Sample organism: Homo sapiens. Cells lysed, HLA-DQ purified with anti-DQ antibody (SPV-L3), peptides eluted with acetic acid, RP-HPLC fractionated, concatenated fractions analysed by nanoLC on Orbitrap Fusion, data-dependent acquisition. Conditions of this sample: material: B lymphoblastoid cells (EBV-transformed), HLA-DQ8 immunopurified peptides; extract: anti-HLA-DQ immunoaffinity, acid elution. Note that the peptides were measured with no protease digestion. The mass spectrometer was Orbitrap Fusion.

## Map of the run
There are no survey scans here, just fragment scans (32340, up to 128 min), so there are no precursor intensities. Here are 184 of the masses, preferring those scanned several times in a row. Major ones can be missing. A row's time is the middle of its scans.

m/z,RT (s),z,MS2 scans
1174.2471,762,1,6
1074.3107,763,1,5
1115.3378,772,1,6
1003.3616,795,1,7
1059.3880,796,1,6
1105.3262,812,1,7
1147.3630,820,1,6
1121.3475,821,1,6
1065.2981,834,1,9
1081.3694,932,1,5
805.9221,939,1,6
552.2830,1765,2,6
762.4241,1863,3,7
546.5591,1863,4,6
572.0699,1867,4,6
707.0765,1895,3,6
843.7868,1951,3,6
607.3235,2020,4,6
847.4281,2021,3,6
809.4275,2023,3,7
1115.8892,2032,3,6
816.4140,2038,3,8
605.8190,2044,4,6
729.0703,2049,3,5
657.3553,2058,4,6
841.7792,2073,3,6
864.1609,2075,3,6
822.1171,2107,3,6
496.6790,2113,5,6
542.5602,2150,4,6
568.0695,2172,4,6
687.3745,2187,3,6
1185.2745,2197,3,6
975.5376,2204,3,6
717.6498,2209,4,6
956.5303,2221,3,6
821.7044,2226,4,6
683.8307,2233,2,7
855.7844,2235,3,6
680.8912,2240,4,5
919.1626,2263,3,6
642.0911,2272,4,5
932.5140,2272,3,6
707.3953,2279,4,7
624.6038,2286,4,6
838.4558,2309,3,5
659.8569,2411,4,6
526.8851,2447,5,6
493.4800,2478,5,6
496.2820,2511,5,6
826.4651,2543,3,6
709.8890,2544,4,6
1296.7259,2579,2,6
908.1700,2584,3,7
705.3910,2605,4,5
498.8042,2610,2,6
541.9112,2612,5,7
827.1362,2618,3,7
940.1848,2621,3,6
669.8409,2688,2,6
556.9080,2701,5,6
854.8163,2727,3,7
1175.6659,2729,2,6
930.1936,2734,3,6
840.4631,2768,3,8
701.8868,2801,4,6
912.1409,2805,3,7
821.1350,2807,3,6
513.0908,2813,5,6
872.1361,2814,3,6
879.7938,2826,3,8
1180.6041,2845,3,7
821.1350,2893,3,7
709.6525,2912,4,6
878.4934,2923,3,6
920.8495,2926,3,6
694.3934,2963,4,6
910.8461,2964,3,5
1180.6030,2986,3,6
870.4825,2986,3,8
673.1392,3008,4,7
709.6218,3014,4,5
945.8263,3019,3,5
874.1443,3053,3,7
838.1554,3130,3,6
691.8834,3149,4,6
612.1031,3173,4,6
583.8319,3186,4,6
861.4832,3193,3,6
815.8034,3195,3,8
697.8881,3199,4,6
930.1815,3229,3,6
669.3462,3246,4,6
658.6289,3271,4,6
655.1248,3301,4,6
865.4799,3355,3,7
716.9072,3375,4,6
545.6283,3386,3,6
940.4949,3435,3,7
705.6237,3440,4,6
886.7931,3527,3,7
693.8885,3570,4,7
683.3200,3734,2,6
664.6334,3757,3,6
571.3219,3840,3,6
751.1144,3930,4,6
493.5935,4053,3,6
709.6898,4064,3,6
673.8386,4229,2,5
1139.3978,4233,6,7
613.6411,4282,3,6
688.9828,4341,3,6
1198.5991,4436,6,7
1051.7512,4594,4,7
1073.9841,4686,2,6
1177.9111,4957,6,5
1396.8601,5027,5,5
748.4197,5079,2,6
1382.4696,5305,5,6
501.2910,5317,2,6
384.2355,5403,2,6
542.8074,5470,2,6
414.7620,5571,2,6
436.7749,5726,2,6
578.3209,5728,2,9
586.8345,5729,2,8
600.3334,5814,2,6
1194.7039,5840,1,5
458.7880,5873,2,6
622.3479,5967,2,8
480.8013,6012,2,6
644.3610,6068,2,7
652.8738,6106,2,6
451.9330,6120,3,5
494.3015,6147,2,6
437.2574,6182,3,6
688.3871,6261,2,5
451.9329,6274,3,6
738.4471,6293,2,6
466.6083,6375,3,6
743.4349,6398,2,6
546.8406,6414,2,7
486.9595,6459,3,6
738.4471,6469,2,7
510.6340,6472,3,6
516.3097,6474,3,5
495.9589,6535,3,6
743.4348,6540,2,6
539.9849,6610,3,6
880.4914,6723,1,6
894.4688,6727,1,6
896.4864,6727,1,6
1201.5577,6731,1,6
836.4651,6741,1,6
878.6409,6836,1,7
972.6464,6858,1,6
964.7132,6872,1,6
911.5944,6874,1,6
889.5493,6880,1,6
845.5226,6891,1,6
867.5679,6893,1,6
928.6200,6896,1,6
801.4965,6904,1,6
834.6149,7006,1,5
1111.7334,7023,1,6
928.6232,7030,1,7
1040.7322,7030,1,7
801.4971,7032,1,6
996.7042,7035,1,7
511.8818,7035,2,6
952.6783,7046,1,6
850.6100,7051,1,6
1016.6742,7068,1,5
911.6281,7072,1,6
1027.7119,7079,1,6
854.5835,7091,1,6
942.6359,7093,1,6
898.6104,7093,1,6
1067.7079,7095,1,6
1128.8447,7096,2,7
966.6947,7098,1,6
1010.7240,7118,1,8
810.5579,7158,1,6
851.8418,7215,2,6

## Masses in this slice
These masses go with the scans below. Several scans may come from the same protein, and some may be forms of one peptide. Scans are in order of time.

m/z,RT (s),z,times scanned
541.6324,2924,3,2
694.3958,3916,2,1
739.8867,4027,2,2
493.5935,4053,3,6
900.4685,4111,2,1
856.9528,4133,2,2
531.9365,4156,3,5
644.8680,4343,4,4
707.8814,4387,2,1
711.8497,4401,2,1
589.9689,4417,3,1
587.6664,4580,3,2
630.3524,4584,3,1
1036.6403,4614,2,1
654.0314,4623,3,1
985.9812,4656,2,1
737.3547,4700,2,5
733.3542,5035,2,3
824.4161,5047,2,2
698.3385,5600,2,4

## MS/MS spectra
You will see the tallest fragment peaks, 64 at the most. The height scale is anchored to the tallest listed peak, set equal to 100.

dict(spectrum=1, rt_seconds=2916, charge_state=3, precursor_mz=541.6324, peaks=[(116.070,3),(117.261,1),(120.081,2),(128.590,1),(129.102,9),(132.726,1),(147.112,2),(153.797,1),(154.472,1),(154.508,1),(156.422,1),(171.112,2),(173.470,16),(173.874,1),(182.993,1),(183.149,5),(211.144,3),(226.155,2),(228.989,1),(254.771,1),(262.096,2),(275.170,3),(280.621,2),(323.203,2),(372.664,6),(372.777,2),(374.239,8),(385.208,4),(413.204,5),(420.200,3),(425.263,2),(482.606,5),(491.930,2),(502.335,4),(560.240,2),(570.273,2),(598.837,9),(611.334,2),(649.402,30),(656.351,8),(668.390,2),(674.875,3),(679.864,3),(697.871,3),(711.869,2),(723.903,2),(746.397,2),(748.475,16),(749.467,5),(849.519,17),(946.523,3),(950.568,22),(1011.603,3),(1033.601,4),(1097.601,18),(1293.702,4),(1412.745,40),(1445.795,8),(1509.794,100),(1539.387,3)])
Fragment matches: 147.112 [y1 +K]; 275.170 [y3 +GA]; 374.239 [y4 +V]; 502.335 [y5 +K]; 649.402 [y6 +F]; 748.475 [y7 +V]; 849.519 [y8 +T]; 425.263 [y8++]; 950.568 [y9 +T]; 1097.601 [y10 +M[+15.9949]]; 598.837 [y11++ +V]; 656.351 [y12++ +D]; 1412.745 [y13 +T]; 1509.794 [y14 +P]; 211.144 [b2 +LP]; 129.102 [y1-H2O]; 1033.601 [y10-CH4SO]; 697.871 [y13-H2O++]; 1445.795 [y14-CH4SO]; 746.397 [y14-H2O++]; 183.149 [a2]; 413.204 [internal PTDV]; 560.240 [internal PTDVM[+15.9949]]; 120.081 [F immonium]
Sequences that fit:
1) LPTDVM[+15.9949]TTVFKVGAK - 0.99
Source protein: Leucyl-cystinyl aminopeptidase (LNPEP, Q9UIQ6)

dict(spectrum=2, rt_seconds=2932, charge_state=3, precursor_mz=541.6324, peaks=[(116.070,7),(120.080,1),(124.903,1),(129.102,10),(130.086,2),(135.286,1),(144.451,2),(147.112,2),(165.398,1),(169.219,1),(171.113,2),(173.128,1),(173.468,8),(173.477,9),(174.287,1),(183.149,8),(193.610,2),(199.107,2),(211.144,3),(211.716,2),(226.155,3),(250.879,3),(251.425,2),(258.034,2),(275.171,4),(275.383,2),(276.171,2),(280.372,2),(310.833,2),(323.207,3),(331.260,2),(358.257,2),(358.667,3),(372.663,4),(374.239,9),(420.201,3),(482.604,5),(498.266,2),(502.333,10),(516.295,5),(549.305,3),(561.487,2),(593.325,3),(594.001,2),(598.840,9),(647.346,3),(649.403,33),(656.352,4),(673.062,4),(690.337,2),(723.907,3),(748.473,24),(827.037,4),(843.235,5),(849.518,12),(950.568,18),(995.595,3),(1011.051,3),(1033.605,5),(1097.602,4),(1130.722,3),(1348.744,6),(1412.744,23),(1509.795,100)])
The same precursor as scan 1 and at about the same time. The peaks in common include that scan's y7, y8, y9, y10, y11++, y12++, y13 and y14.
Fragment matches: 147.112 [y1 +K]; 275.171 [y3 +GA]; 374.239 [y4 +V]; 502.333 [y5 +K]; 649.403 [y6 +F]; 748.473 [y7 +V]; 849.518 [y8 +T]; 950.568 [y9 +T]; 1097.602 [y10 +M[+15.9949]]; 549.305 [y10++]; 598.840 [y11++ +V]; 656.352 [y12++ +D]; 1412.744 [y13 +T]; 1509.795 [y14 +P]; 211.144 [b2 +LP]; 129.102 [y1-H2O]; 130.086 [y1-NH3]; 1033.605 [y10-CH4SO]; 647.346 [y12-H2O++]; 1348.744 [y13-CH4SO]; 183.149 [a2]; 171.113 [internal PT-CO]; 199.107 [internal PT]; 276.171 [internal FK]; 120.080 [F immonium]
Sequences that fit:
1) LPTDVM[+15.9949]TTVFKVGAK - 0.99
Source protein: Leucyl-cystinyl aminopeptidase (LNPEP, Q9UIQ6)

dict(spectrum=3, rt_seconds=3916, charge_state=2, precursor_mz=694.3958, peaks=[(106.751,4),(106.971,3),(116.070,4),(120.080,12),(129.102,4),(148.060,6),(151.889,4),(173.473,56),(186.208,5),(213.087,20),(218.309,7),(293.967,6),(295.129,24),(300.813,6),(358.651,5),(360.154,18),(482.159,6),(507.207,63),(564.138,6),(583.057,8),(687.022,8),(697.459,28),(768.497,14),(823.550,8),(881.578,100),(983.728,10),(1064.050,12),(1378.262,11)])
Fragment matches: 148.060 [y1 +E]; 295.129 [y2 +F]; 507.207 [y4 +PD]; 697.459 [b6]; 768.497 [b7 +A]; 881.578 [b8 +I]; 213.087 [internal PD]; 360.154 [internal PDF]; 120.080 [F immonium]
Sequences that fit:
1) KKLDLVAIPDFE - 0.90
Source protein: Leucyl-cystinyl aminopeptidase (LNPEP, Q9UIQ6)

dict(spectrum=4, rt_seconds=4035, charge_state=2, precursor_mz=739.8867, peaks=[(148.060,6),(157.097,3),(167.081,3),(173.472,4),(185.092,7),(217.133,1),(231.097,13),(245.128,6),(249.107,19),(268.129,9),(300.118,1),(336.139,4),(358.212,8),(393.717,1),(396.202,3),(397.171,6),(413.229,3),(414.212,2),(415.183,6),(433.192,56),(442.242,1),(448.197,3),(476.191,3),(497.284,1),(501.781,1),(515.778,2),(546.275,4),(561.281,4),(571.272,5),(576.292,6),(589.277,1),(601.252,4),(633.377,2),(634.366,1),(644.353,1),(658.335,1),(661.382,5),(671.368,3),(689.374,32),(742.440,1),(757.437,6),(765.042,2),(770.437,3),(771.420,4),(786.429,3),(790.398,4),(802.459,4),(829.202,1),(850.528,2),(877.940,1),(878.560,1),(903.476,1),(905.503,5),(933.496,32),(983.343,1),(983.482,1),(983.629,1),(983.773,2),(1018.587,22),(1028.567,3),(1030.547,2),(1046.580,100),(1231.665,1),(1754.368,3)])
Fragment matches: 148.060 [y1 +E]; 249.107 [y2 +T]; 336.139 [y3 +S]; 433.192 [y4 +P]; 546.275 [y5 +L]; 790.398 [y7 +PF]; 903.476 [y8 +L]; 413.229 [b3 +KFH]; 576.292 [b4 +Y]; 689.374 [b5 +L]; 786.429 [b6 +P]; 393.717 [b6++]; 933.496 [b7 +F]; 1046.580 [b8 +L]; 231.097 [y2-H2O]; 415.183 [y4-H2O]; 396.202 [b3-NH3]; 671.368 [b5-H2O]; 1028.567 [b8-H2O]; 661.382 [a5]; 905.503 [a7]; 1018.587 [a8]; 157.097 [internal PS-CO]; 167.081 [internal PS-H2O]; 185.092 [internal PS]; 217.133 [internal PF-CO]; 245.128 [internal PF]; 358.212 [internal LPF]; 414.212 [internal HYL]; 448.197 [internal FHY]; 561.281 [internal FHYL]
Sequences that fit:
1) KFHYLPFLPSTE - 0.99
Source protein: HLA class II histocompatibility antigen, DR alpha chain (HLA-DRA, P01903)

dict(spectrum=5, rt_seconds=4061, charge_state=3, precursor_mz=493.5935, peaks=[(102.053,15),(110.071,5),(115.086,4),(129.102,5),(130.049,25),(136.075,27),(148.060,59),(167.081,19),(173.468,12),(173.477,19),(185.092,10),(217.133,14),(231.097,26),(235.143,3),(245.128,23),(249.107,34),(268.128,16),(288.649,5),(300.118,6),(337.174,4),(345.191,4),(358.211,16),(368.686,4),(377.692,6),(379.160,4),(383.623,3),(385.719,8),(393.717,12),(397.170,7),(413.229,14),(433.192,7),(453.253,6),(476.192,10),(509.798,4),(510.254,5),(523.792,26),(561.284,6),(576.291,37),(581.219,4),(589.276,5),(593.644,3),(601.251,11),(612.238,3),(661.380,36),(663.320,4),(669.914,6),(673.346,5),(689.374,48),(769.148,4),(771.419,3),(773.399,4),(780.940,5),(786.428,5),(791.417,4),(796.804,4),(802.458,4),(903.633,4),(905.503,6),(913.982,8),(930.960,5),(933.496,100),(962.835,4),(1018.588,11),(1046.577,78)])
Same neutral mass as scan 4, at another charge and at about the same time. Shared peaks include that scan's b5, b6, b6++, b7, b8, y1, y2 and y4.
Fragment matches: 148.060 [y1 +E]; 249.107 [y2 +T]; 433.192 [y4 +PS]; 413.229 [b3 +KFH]; 576.291 [b4 +Y]; 288.649 [b4++]; 689.374 [b5 +L]; 345.191 [b5++]; 786.428 [b6 +P]; 393.717 [b6++]; 933.496 [b7 +F]; 1046.577 [b8 +L]; 523.792 [b8++]; 130.049 [y1-H2O]; 231.097 [y2-H2O]; 661.380 [a5]; 905.503 [a7]; 1018.588 [a8]; 167.081 [internal PS-H2O]; 185.092 [internal PS]; 217.133 [internal PF-CO]; 245.128 [internal PF]; 358.211 [internal LPF]; 561.284 [internal FHYL]; 102.053 [E immonium]; 110.071 [H immonium]; 136.075 [Y immonium]
Sequences that fit:
1) KFHYLPFLPSTE - 0.99
Source protein: HLA class II histocompatibility antigen, DR alpha chain (HLA-DRA, P01903)

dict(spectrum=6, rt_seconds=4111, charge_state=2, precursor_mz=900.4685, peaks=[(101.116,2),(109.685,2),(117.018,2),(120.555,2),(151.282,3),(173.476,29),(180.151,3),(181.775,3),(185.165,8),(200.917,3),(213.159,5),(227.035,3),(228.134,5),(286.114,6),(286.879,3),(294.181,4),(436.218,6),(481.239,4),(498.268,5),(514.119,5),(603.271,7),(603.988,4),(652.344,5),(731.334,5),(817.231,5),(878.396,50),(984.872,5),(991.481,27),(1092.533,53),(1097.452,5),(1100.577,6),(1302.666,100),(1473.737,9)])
Fragment matches: 603.271 [y5]; 731.334 [y6 +Q]; 878.396 [y7 +F]; 991.481 [y8 +I]; 1092.533 [y9 +T]; 1302.666 [y11 +PI]; 1473.737 [y13 +GN]; 213.159 [b2 +VI]; 498.268 [b5 +NGN]; 481.239 [b5-NH3]; 185.165 [a2]; 228.134 [internal IN]; 286.114 [internal NGN]
Sequences that fit:
1) VINGNPITIFQERDPS - 0.99
Source protein: Glyceraldehyde-3-phosphate dehydrogenase (GAPDH, P04406)

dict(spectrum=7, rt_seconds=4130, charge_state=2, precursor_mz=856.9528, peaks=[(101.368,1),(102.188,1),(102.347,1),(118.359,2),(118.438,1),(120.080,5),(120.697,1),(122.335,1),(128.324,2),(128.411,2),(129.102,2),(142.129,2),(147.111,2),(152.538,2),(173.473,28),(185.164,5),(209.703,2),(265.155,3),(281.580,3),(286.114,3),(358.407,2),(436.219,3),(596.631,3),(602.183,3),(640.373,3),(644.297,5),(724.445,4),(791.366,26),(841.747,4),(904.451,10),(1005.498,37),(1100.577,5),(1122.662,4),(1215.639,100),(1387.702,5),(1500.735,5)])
Against scan 6, this peptide measures about 87.03 Da lighter. Shifted by that mass: scan 6's y6 to 644.297 (y5 here), y7 to 791.366 (y6 here), y8 to 904.451 (y7 here), y9 to 1005.498 (y8 here), y11 to 1215.639 (y10 here).
Fragment matches: 644.297 [y5]; 791.366 [y6 +F]; 904.451 [y7 +I]; 1005.498 [y8 +T]; 1215.639 [y10 +PI]; 1500.735 [y13 +NGN]; 1100.577 [y9-H2O]; 185.164 [a2]; 286.114 [internal NGN]; 120.080 [F immonium]
Sequences that fit:
1) VINGNPITIFQERDP - 0.90
Source protein: Glyceraldehyde-3-phosphate dehydrogenase (GAPDH, P04406)

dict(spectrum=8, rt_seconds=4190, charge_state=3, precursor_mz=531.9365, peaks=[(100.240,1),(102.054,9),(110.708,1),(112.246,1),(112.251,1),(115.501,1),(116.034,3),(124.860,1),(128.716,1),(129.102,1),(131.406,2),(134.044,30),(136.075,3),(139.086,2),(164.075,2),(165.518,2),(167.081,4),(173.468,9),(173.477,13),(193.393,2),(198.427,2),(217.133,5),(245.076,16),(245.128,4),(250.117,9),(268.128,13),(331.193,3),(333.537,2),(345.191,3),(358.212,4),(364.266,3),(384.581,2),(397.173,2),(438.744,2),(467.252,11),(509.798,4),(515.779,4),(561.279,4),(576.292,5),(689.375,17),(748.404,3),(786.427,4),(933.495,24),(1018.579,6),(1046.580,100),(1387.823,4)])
Compared with scan 4, the neutral mass is about 115.03 Da heavier. Recurring here: that scan's b4, b5, b6, b7 and b8.
Fragment matches: 134.044 [y1 +D]; 576.292 [b4]; 689.375 [b5 +L]; 345.191 [b5++]; 786.427 [b6 +P]; 933.495 [b7 +F]; 467.252 [b7++]; 1046.580 [b8 +L]; 116.034 [y1-H2O]; 245.076 [y2-H2O]; 1018.579 [a8]; 217.133 [internal PF-CO]; 245.128 [internal PF]; 358.212 [internal LPF]; 561.279 [internal FHYL]; 102.054 [E immonium]; 136.075 [Y immonium]
Sequences that fit:
1) KFHYLPFLPSTED - 0.99
Source protein: HLA class II histocompatibility antigen, DR alpha chain (HLA-DRA, P01903)

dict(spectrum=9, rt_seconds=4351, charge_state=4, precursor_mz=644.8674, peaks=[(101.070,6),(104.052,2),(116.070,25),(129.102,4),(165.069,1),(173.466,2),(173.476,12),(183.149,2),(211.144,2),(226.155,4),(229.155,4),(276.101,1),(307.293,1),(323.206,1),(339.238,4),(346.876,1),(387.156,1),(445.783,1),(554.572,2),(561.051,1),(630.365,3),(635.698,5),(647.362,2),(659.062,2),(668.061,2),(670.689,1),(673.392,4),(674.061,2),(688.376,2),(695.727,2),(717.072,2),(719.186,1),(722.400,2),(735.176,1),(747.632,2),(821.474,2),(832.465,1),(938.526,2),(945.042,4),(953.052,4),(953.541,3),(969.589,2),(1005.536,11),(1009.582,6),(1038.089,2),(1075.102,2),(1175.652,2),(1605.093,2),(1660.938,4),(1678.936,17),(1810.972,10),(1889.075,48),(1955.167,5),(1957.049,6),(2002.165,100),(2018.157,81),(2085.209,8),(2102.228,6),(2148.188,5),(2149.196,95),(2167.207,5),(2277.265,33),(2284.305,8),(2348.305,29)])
Fragment matches: none made
Sequences that fit: not identified

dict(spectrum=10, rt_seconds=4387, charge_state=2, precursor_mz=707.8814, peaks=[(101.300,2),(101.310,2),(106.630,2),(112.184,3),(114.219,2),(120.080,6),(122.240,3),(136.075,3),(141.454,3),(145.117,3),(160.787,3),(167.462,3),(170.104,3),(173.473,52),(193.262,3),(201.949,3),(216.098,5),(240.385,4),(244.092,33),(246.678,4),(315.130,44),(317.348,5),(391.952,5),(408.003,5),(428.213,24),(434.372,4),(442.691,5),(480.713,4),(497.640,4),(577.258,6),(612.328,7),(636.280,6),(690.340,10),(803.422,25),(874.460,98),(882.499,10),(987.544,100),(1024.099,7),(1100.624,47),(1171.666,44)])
Fragment matches: 577.258 [y5]; 690.340 [y6 +L]; 803.422 [y7 +L]; 874.460 [y8 +A]; 987.544 [y9 +I]; 1100.624 [y10 +L]; 1171.666 [y11 +A]; 244.092 [b2 +NE]; 315.130 [b3 +A]; 428.213 [b4 +L]; 612.328 [b6 +IA]; 216.098 [a2]
Sequences that fit:
1) NEALIALLREGES - 0.99
Source protein: Plastin-2 (LCP1, P13796)

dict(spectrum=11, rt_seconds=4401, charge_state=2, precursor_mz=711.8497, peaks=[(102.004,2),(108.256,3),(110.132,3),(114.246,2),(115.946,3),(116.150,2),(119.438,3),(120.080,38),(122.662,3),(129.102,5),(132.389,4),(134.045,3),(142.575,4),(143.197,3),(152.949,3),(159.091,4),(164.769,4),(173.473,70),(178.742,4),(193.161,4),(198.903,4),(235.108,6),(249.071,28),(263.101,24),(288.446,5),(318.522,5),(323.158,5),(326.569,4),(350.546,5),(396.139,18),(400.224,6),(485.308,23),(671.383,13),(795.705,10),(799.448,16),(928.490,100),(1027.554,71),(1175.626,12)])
Fragment matches: 134.045 [y1 +D]; 249.071 [y2 +D]; 396.139 [y3 +F]; 485.308 [b5]; 671.383 [b6 +W]; 799.448 [b7 +Q]; 400.224 [b7++]; 928.490 [b8 +E]; 1027.554 [b9 +V]; 235.108 [internal FD-CO]; 263.101 [internal FD]; 120.080 [F immonium]; 159.091 [W immonium]
Sequences that fit:
1) KGSIVWQEVFDD - 0.99
Source protein: Beta-hexosaminidase subunit beta (HEXB, P07686)

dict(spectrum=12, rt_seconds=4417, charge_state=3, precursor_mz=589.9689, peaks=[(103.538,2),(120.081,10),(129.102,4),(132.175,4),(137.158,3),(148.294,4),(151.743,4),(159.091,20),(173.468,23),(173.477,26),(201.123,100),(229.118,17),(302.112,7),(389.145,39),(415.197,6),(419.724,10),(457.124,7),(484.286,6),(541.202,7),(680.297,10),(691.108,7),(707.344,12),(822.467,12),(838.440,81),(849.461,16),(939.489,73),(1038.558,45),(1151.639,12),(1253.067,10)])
Fragment matches: 484.286 [y4]; 838.440 [y7 +PQE]; 419.724 [y7++]; 939.489 [y8 +T]; 1038.558 [y9 +V]; 1151.639 [y10 +L]; 229.118 [b2 +DL]; 201.123 [a2]; 302.112 [internal DW]; 389.145 [internal SDW]; 415.197 [internal DWL]; 707.344 [internal PQESHK]; 159.091 [W immonium]
Sequences that fit:
1) DLSDWLVTPQESHKL - 0.90
Source protein: Nuclear receptor coactivator 4 (NCOA4, Q13772)

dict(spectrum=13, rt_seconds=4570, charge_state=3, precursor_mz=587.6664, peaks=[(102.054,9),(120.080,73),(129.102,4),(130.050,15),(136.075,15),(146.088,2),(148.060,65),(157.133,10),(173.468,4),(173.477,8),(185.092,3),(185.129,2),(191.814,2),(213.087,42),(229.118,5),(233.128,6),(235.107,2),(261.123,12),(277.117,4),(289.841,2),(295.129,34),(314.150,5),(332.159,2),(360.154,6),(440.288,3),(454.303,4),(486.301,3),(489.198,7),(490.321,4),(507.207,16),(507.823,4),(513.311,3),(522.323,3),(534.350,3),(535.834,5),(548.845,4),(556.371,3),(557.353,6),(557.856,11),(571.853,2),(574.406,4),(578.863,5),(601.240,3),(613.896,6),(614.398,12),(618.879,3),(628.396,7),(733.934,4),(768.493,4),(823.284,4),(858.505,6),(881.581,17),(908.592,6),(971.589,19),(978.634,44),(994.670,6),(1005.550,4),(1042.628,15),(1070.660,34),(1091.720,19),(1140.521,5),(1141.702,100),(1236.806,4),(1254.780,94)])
Against scan 3, the neutral mass is about 373.20 Da heavier. Shared peaks include scan 3's y1, y2 and y4. Moved by the same mass: that scan's b6 to 1070.660 (b9 here), b7 to 1141.702 (b10 here), b8 to 1254.780 (b11 here).
Fragment matches: 148.060 [y1 +E]; 295.129 [y2 +F]; 507.207 [y4 +PD]; 261.123 [b2 +YP]; 858.505 [b7]; 971.589 [b8 +L]; 486.301 [b8++]; 1070.660 [b9 +V]; 535.834 [b9++]; 1141.702 [b10 +A]; 1254.780 [b11 +I]; 733.934 [b13++ +PD]; 130.050 [y1-H2O]; 277.117 [y2-H2O]; 489.198 [y4-H2O]; 233.128 [a2]; 157.133 [internal AI-CO]; 185.092 [internal PD-CO]; 185.129 [internal AI]; 213.087 [internal PD]; 229.118 [internal LD]; 360.154 [internal PDF]; 102.054 [E immonium]; 120.080 [F immonium]; 136.075 [Y immonium]
Sequences that fit:
1) YPLKKLDLVAIPDFE - 0.99
Source protein: Leucyl-cystinyl aminopeptidase (LNPEP, Q9UIQ6)

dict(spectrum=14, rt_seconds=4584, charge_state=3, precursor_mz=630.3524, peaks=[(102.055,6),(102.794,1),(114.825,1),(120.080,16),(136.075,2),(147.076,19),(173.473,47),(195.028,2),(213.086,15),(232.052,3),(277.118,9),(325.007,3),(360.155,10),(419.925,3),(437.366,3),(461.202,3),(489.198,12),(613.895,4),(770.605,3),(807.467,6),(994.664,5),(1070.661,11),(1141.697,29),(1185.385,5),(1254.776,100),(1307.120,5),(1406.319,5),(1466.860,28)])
Compared with scan 13, this peptide measures about 128.06 Da heavier. Recurring here: scan 13's b9, b10 and b11.
Fragment matches: 147.076 [y2 +AG]; 1070.661 [b9]; 1141.697 [b10 +A]; 1254.776 [b11 +I]; 1466.860 [b13 +PD]; 807.467 [b14++ +F]; 213.086 [internal PD]; 277.118 [internal FE]; 360.155 [internal PDF]; 489.198 [internal PDFE]; 102.055 [E immonium]; 120.080 [F immonium]; 136.075 [Y immonium]
Sequences that fit:
1) YPLKKLDLVAIPDFEAG - 0.90
Source protein: Leucyl-cystinyl aminopeptidase (LNPEP, Q9UIQ6)

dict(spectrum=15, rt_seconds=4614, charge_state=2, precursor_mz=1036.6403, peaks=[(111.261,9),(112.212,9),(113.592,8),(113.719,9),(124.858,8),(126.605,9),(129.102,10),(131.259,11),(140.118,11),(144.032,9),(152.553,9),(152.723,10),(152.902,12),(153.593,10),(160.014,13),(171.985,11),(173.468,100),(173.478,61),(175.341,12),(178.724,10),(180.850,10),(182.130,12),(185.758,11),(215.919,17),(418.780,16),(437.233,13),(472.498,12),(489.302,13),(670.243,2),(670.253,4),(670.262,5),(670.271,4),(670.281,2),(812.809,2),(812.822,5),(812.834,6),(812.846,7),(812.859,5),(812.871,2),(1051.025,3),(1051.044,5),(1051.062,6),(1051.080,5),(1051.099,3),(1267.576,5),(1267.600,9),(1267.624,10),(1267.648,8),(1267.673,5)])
Fragment matches: none made
Sequences that fit: unknown

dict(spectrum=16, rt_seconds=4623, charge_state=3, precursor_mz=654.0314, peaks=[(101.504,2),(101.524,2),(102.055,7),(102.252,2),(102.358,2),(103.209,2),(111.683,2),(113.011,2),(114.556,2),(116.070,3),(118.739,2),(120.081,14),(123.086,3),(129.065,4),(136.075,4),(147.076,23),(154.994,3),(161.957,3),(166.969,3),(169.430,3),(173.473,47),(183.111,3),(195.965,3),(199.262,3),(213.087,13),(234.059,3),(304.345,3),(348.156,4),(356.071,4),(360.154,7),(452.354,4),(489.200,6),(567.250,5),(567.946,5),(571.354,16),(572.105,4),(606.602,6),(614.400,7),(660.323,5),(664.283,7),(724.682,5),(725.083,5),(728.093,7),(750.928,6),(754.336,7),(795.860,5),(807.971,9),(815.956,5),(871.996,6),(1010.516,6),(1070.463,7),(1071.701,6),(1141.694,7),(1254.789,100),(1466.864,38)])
Against scan 14, this peptide measures about 71.04 Da heavier. The peaks in common include that scan's b10, b11 and b13.
Fragment matches: 147.076 [y2 +GA]; 1141.694 [b10]; 571.354 [b10++]; 1254.789 [b11 +I]; 1466.864 [b13 +PD]; 871.996 [b15++ +FE]; 129.065 [y2-H2O]; 213.087 [internal PD]; 348.156 [internal FEA]; 360.154 [internal PDF]; 489.200 [internal PDFE]; 102.055 [E immonium]; 120.081 [F immonium]; 136.075 [Y immonium]
Sequences that fit:
1) YPLKKLDLVAIPDFEAGA - 0.90
Source protein: Leucyl-cystinyl aminopeptidase (LNPEP, Q9UIQ6)

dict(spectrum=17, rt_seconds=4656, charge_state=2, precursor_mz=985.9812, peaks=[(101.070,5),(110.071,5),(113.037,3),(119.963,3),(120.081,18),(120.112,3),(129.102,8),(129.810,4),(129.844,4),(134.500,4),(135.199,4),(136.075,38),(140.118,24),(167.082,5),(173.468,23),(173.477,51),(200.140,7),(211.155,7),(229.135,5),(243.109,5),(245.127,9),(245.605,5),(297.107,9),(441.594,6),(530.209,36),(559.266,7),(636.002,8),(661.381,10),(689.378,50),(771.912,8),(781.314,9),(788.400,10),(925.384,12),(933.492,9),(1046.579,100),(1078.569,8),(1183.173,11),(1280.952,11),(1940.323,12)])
Relative to scan 8, the neutral mass is about 377.16 Da heavier. The peaks in common include scan 8's b5, b7 and b8.
Fragment matches: 297.107 [y2 +YD]; 925.384 [y8]; 689.378 [b5]; 933.492 [b7 +PF]; 1046.579 [b8 +L]; 788.400 [b13++]; 559.266 [b4-NH3]; 661.381 [a5]; 245.127 [internal PF]; 530.209 [internal PSTED]; 110.071 [H immonium]; 120.081 [F immonium]; 136.075 [Y immonium]
Sequences that fit:
1) KFHYLPFLPSTEDVYD - 0.90
Source protein: HLA class II histocompatibility antigen, DR alpha chain (HLA-DRA, P01903)

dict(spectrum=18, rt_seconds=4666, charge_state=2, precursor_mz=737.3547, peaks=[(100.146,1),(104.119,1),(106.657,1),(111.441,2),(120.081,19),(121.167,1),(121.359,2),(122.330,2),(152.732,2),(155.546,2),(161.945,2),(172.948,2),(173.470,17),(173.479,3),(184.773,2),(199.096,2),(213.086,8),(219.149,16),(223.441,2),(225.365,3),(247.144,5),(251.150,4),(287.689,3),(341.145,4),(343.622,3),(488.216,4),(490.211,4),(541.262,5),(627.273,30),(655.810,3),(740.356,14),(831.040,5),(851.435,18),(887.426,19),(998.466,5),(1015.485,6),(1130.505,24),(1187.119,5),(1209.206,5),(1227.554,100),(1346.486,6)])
Fragment matches: 490.211 [y5]; 627.273 [y6 +H]; 740.356 [y7 +I]; 887.426 [y8 +F]; 1015.485 [y9 +Q]; 1130.505 [y10 +D]; 1227.554 [y11 +P]; 247.144 [b2 +VF]; 998.466 [y9-NH3]; 219.149 [a2]; 213.086 [internal PD]; 251.150 [internal IH]; 341.145 [internal PDQ]; 488.216 [internal FPDQ]; 120.081 [F immonium]
Sequences that fit:
1) VFPDQFIHLGGDE - 0.99
Source protein: Beta-hexosaminidase subunit beta (HEXB, P07686)

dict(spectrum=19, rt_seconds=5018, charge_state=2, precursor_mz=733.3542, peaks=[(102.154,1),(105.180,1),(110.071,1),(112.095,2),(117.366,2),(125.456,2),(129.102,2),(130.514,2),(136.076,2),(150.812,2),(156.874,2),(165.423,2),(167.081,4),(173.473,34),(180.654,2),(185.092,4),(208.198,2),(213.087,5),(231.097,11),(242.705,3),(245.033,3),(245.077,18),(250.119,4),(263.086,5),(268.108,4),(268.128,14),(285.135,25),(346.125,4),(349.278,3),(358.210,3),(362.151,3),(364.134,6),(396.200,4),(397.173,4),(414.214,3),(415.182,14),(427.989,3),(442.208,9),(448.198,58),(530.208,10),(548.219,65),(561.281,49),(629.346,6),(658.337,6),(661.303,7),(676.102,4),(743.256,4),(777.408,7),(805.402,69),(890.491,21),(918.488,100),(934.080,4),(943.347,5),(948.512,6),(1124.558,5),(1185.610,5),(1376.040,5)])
Relative to scan 8, the neutral mass is about 128.09 Da lighter. Moved by the same mass: that scan's b4 to 448.198 (b3 here), b5 to 561.281 (b4 here), b6 to 658.337 (b5 here), b7 to 805.402 (b6 here), b8 to 918.488 (b7 here).
Fragment matches: 263.086 [y2 +ED]; 364.134 [y3 +T]; 548.219 [y5 +PS]; 661.303 [y6 +L]; 285.135 [b2 +FH]; 448.198 [b3 +Y]; 561.281 [b4 +L]; 658.337 [b5 +P]; 805.402 [b6 +F]; 918.488 [b7 +L]; 245.077 [y2-H2O]; 346.125 [y3-H2O]; 530.208 [y5-H2O]; 1185.610 [b10-H2O]; 777.408 [a6]; 890.491 [a7]; 167.081 [internal PS-H2O]; 185.092 [internal PS]; 213.087 [internal TE-H2O]; 231.097 [internal TE]; 358.210 [internal LPF]; 414.214 [internal HYL]; 415.182 [internal PSTE]; 110.071 [H immonium]; 136.076 [Y immonium]
Sequences that fit:
1) FHYLPFLPSTED - 0.99
Source protein: HLA class II histocompatibility antigen, DR alpha chain (HLA-DRA, P01903)

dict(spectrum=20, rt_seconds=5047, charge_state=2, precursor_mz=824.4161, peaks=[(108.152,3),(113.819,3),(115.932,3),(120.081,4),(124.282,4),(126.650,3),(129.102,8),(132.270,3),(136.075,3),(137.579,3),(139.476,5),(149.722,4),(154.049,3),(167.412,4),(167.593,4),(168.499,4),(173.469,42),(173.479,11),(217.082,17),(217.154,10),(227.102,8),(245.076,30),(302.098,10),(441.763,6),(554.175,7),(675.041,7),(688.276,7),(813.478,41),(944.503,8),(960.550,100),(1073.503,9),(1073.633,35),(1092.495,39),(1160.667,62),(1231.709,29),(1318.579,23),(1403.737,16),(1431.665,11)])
Fragment matches: 217.154 [y2 +VV]; 813.478 [y7]; 960.550 [y8 +F]; 1073.633 [y9 +L]; 1160.667 [y10 +S]; 1231.709 [y11 +A]; 1403.737 [y13 +GD]; 245.076 [b2 +DE]; 302.098 [b3 +G]; 688.276 [b7]; 1092.495 [b10 +FTR]; 1318.579 [b12 +PE]; 1431.665 [b13 +I]; 217.082 [a2]; 227.102 [internal PE]; 120.081 [F immonium]
Sequences that fit:
1) DEGDASLFTRPEIVV - 0.99
Source protein: Transforming growth factor beta receptor type 3 (TGFBR3, Q03167)

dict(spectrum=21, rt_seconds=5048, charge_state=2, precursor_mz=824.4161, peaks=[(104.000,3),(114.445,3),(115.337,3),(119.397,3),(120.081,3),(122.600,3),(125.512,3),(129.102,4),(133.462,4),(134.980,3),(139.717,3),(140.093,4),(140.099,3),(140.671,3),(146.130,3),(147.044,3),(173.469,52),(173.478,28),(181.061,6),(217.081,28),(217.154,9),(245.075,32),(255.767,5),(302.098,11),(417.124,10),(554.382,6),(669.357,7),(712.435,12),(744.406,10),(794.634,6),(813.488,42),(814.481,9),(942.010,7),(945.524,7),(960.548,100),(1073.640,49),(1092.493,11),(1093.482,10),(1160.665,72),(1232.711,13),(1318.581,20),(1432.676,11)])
Same precursor as scan 20 and at about the same time. Recurring here: that scan's b3, b10, b12, y2, y7, y8, y9 and y10.
Fragment matches: 217.154 [y2 +VV]; 712.435 [y6]; 813.488 [y7 +T]; 960.548 [y8 +F]; 1073.640 [y9 +L]; 1160.665 [y10 +S]; 245.075 [b2 +DE]; 302.098 [b3 +G]; 417.124 [b4 +D]; 1092.493 [b10]; 1318.581 [b12 +PE]; 217.081 [a2]; 120.081 [F immonium]
Sequences that fit:
1) DEGDASLFTRPEIVV - 0.99
Source protein: Transforming growth factor beta receptor type 3 (TGFBR3, Q03167)

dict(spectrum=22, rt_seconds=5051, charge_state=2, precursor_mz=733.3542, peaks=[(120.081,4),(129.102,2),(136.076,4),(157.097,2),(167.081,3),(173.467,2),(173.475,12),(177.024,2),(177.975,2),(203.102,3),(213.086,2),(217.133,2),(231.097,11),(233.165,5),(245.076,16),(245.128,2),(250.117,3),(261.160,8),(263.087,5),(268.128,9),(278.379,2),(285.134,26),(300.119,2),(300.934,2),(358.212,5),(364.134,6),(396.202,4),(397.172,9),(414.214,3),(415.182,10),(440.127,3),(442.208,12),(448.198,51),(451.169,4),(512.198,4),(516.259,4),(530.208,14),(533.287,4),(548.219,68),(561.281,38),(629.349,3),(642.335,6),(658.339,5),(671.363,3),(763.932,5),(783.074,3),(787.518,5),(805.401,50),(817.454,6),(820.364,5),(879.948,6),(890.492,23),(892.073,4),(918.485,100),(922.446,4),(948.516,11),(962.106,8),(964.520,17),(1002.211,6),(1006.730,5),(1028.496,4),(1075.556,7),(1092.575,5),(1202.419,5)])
Same precursor as scan 19. Shared peaks include scan 19's b3, b4, b5, b6, b7, y2, y3 and y5.
Fragment matches: 263.087 [y2 +ED]; 364.134 [y3 +T]; 451.169 [y4 +S]; 548.219 [y5 +P]; 285.134 [b2 +FH]; 448.198 [b3 +Y]; 561.281 [b4 +L]; 658.339 [b5 +P]; 805.401 [b6 +F]; 918.485 [b7 +L]; 245.076 [y2-H2O]; 530.208 [y5-H2O]; 533.287 [a4]; 890.492 [a7]; 203.102 [internal TE-CO]; 213.086 [internal TE-H2O]; 217.133 [internal PF-CO]; 231.097 [internal TE]; 233.165 [internal FL-CO]; 245.128 [internal PF]; 261.160 [internal FL]; 358.212 [internal LPF]; 414.214 [internal HYL]; 415.182 [internal PSTE]; 120.081 [F immonium]; 136.076 [Y immonium]
Sequences that fit:
1) FHYLPFLPSTED - 0.99
Source protein: HLA class II histocompatibility antigen, DR alpha chain (HLA-DRA, P01903)

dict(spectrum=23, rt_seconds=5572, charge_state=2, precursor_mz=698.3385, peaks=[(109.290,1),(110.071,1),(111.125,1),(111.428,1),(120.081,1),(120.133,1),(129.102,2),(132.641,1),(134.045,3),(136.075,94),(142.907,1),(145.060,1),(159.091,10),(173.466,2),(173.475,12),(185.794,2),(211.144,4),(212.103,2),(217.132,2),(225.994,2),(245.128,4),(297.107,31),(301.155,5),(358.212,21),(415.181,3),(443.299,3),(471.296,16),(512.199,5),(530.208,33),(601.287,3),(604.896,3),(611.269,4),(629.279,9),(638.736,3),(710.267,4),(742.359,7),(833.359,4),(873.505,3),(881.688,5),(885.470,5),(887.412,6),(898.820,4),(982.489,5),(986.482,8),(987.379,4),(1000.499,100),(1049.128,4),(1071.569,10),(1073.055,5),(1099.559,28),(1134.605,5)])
Against scan 17, the neutral mass is about 575.29 Da lighter. Recurring here: that scan's y2. Moved by the same mass: that scan's b7 to 358.212 (b3 here), b8 to 471.296 (b4 here).
Fragment matches: 134.045 [y1 +D]; 297.107 [y2 +Y]; 211.144 [b2 +LP]; 358.212 [b3 +F]; 471.296 [b4 +L]; 885.470 [b8]; 1000.499 [b9 +D]; 1099.559 [b10 +V]; 982.489 [b9-H2O]; 443.299 [a4]; 1071.569 [a10]; 217.132 [internal PF-CO]; 245.128 [internal PF]; 415.181 [internal PSTE]; 530.208 [internal PSTED]; 629.279 [internal PSTEDV]; 120.081 [F immonium]; 136.075 [Y immonium]
Sequences that fit:
1) LPFLPSTEDVYD - 0.99
Source protein: HLA class II histocompatibility antigen, DR alpha chain (HLA-DRA, P01903)

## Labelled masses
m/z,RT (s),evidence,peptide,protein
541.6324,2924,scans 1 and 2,LPTDVM[+15.9949]TTVFKVGAK,LNPEP
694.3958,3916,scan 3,KKLDLVAIPDFE,LNPEP
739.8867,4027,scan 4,KFHYLPFLPSTE,HLA-DRA
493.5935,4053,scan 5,KFHYLPFLPSTE,HLA-DRA
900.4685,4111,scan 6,VINGNPITIFQERDPS,GAPDH
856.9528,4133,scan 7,VINGNPITIFQERDP,GAPDH
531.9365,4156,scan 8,KFHYLPFLPSTED,HLA-DRA
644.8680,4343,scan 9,unknown,-
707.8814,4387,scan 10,NEALIALLREGES,LCP1
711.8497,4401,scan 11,KGSIVWQEVFDD,HEXB
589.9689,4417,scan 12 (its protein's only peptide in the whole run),DLSDWLVTPQESHKL,NCOA4 (rests on one peptide)
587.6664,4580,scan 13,YPLKKLDLVAIPDFE,LNPEP
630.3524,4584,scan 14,YPLKKLDLVAIPDFEAG,LNPEP
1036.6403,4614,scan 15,unknown,-
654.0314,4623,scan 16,YPLKKLDLVAIPDFEAGA,LNPEP
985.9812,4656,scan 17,KFHYLPFLPSTEDVYD,HLA-DRA
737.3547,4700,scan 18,VFPDQFIHLGGDE,HEXB
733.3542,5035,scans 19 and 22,FHYLPFLPSTED,HLA-DRA
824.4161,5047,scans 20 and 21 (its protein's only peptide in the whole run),DEGDASLFTRPEIVV,TGFBR3 (rests on one peptide)
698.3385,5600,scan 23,LPFLPSTEDVYD,HLA-DRA

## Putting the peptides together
- Scans 1, 2, 3, 13, 14 and 16: 5 peptides of Leucyl-cystinyl aminopeptidase (LNPEP, Q9UIQ6). These scans cover residues 412-429 and 855-869 of its 1025 residues.
- Scans 4, 5, 8, 17, 19, 22 and 23: 5 peptides of HLA class II histocompatibility antigen, DR alpha chain (HLA-DRA, P01903). These scans cover residues 172-187 of its 254 residues.
- Scans 6 and 7: 2 peptides of Glyceraldehyde-3-phosphate dehydrogenase (GAPDH, P04406). These scans cover residues 68-83 of its 335 residues.
- Scans 11 and 18: 2 peptides of Beta-hexosaminidase subunit beta (HEXB, P07686). These scans cover residues 343-355 and 400-411 of its 556 residues.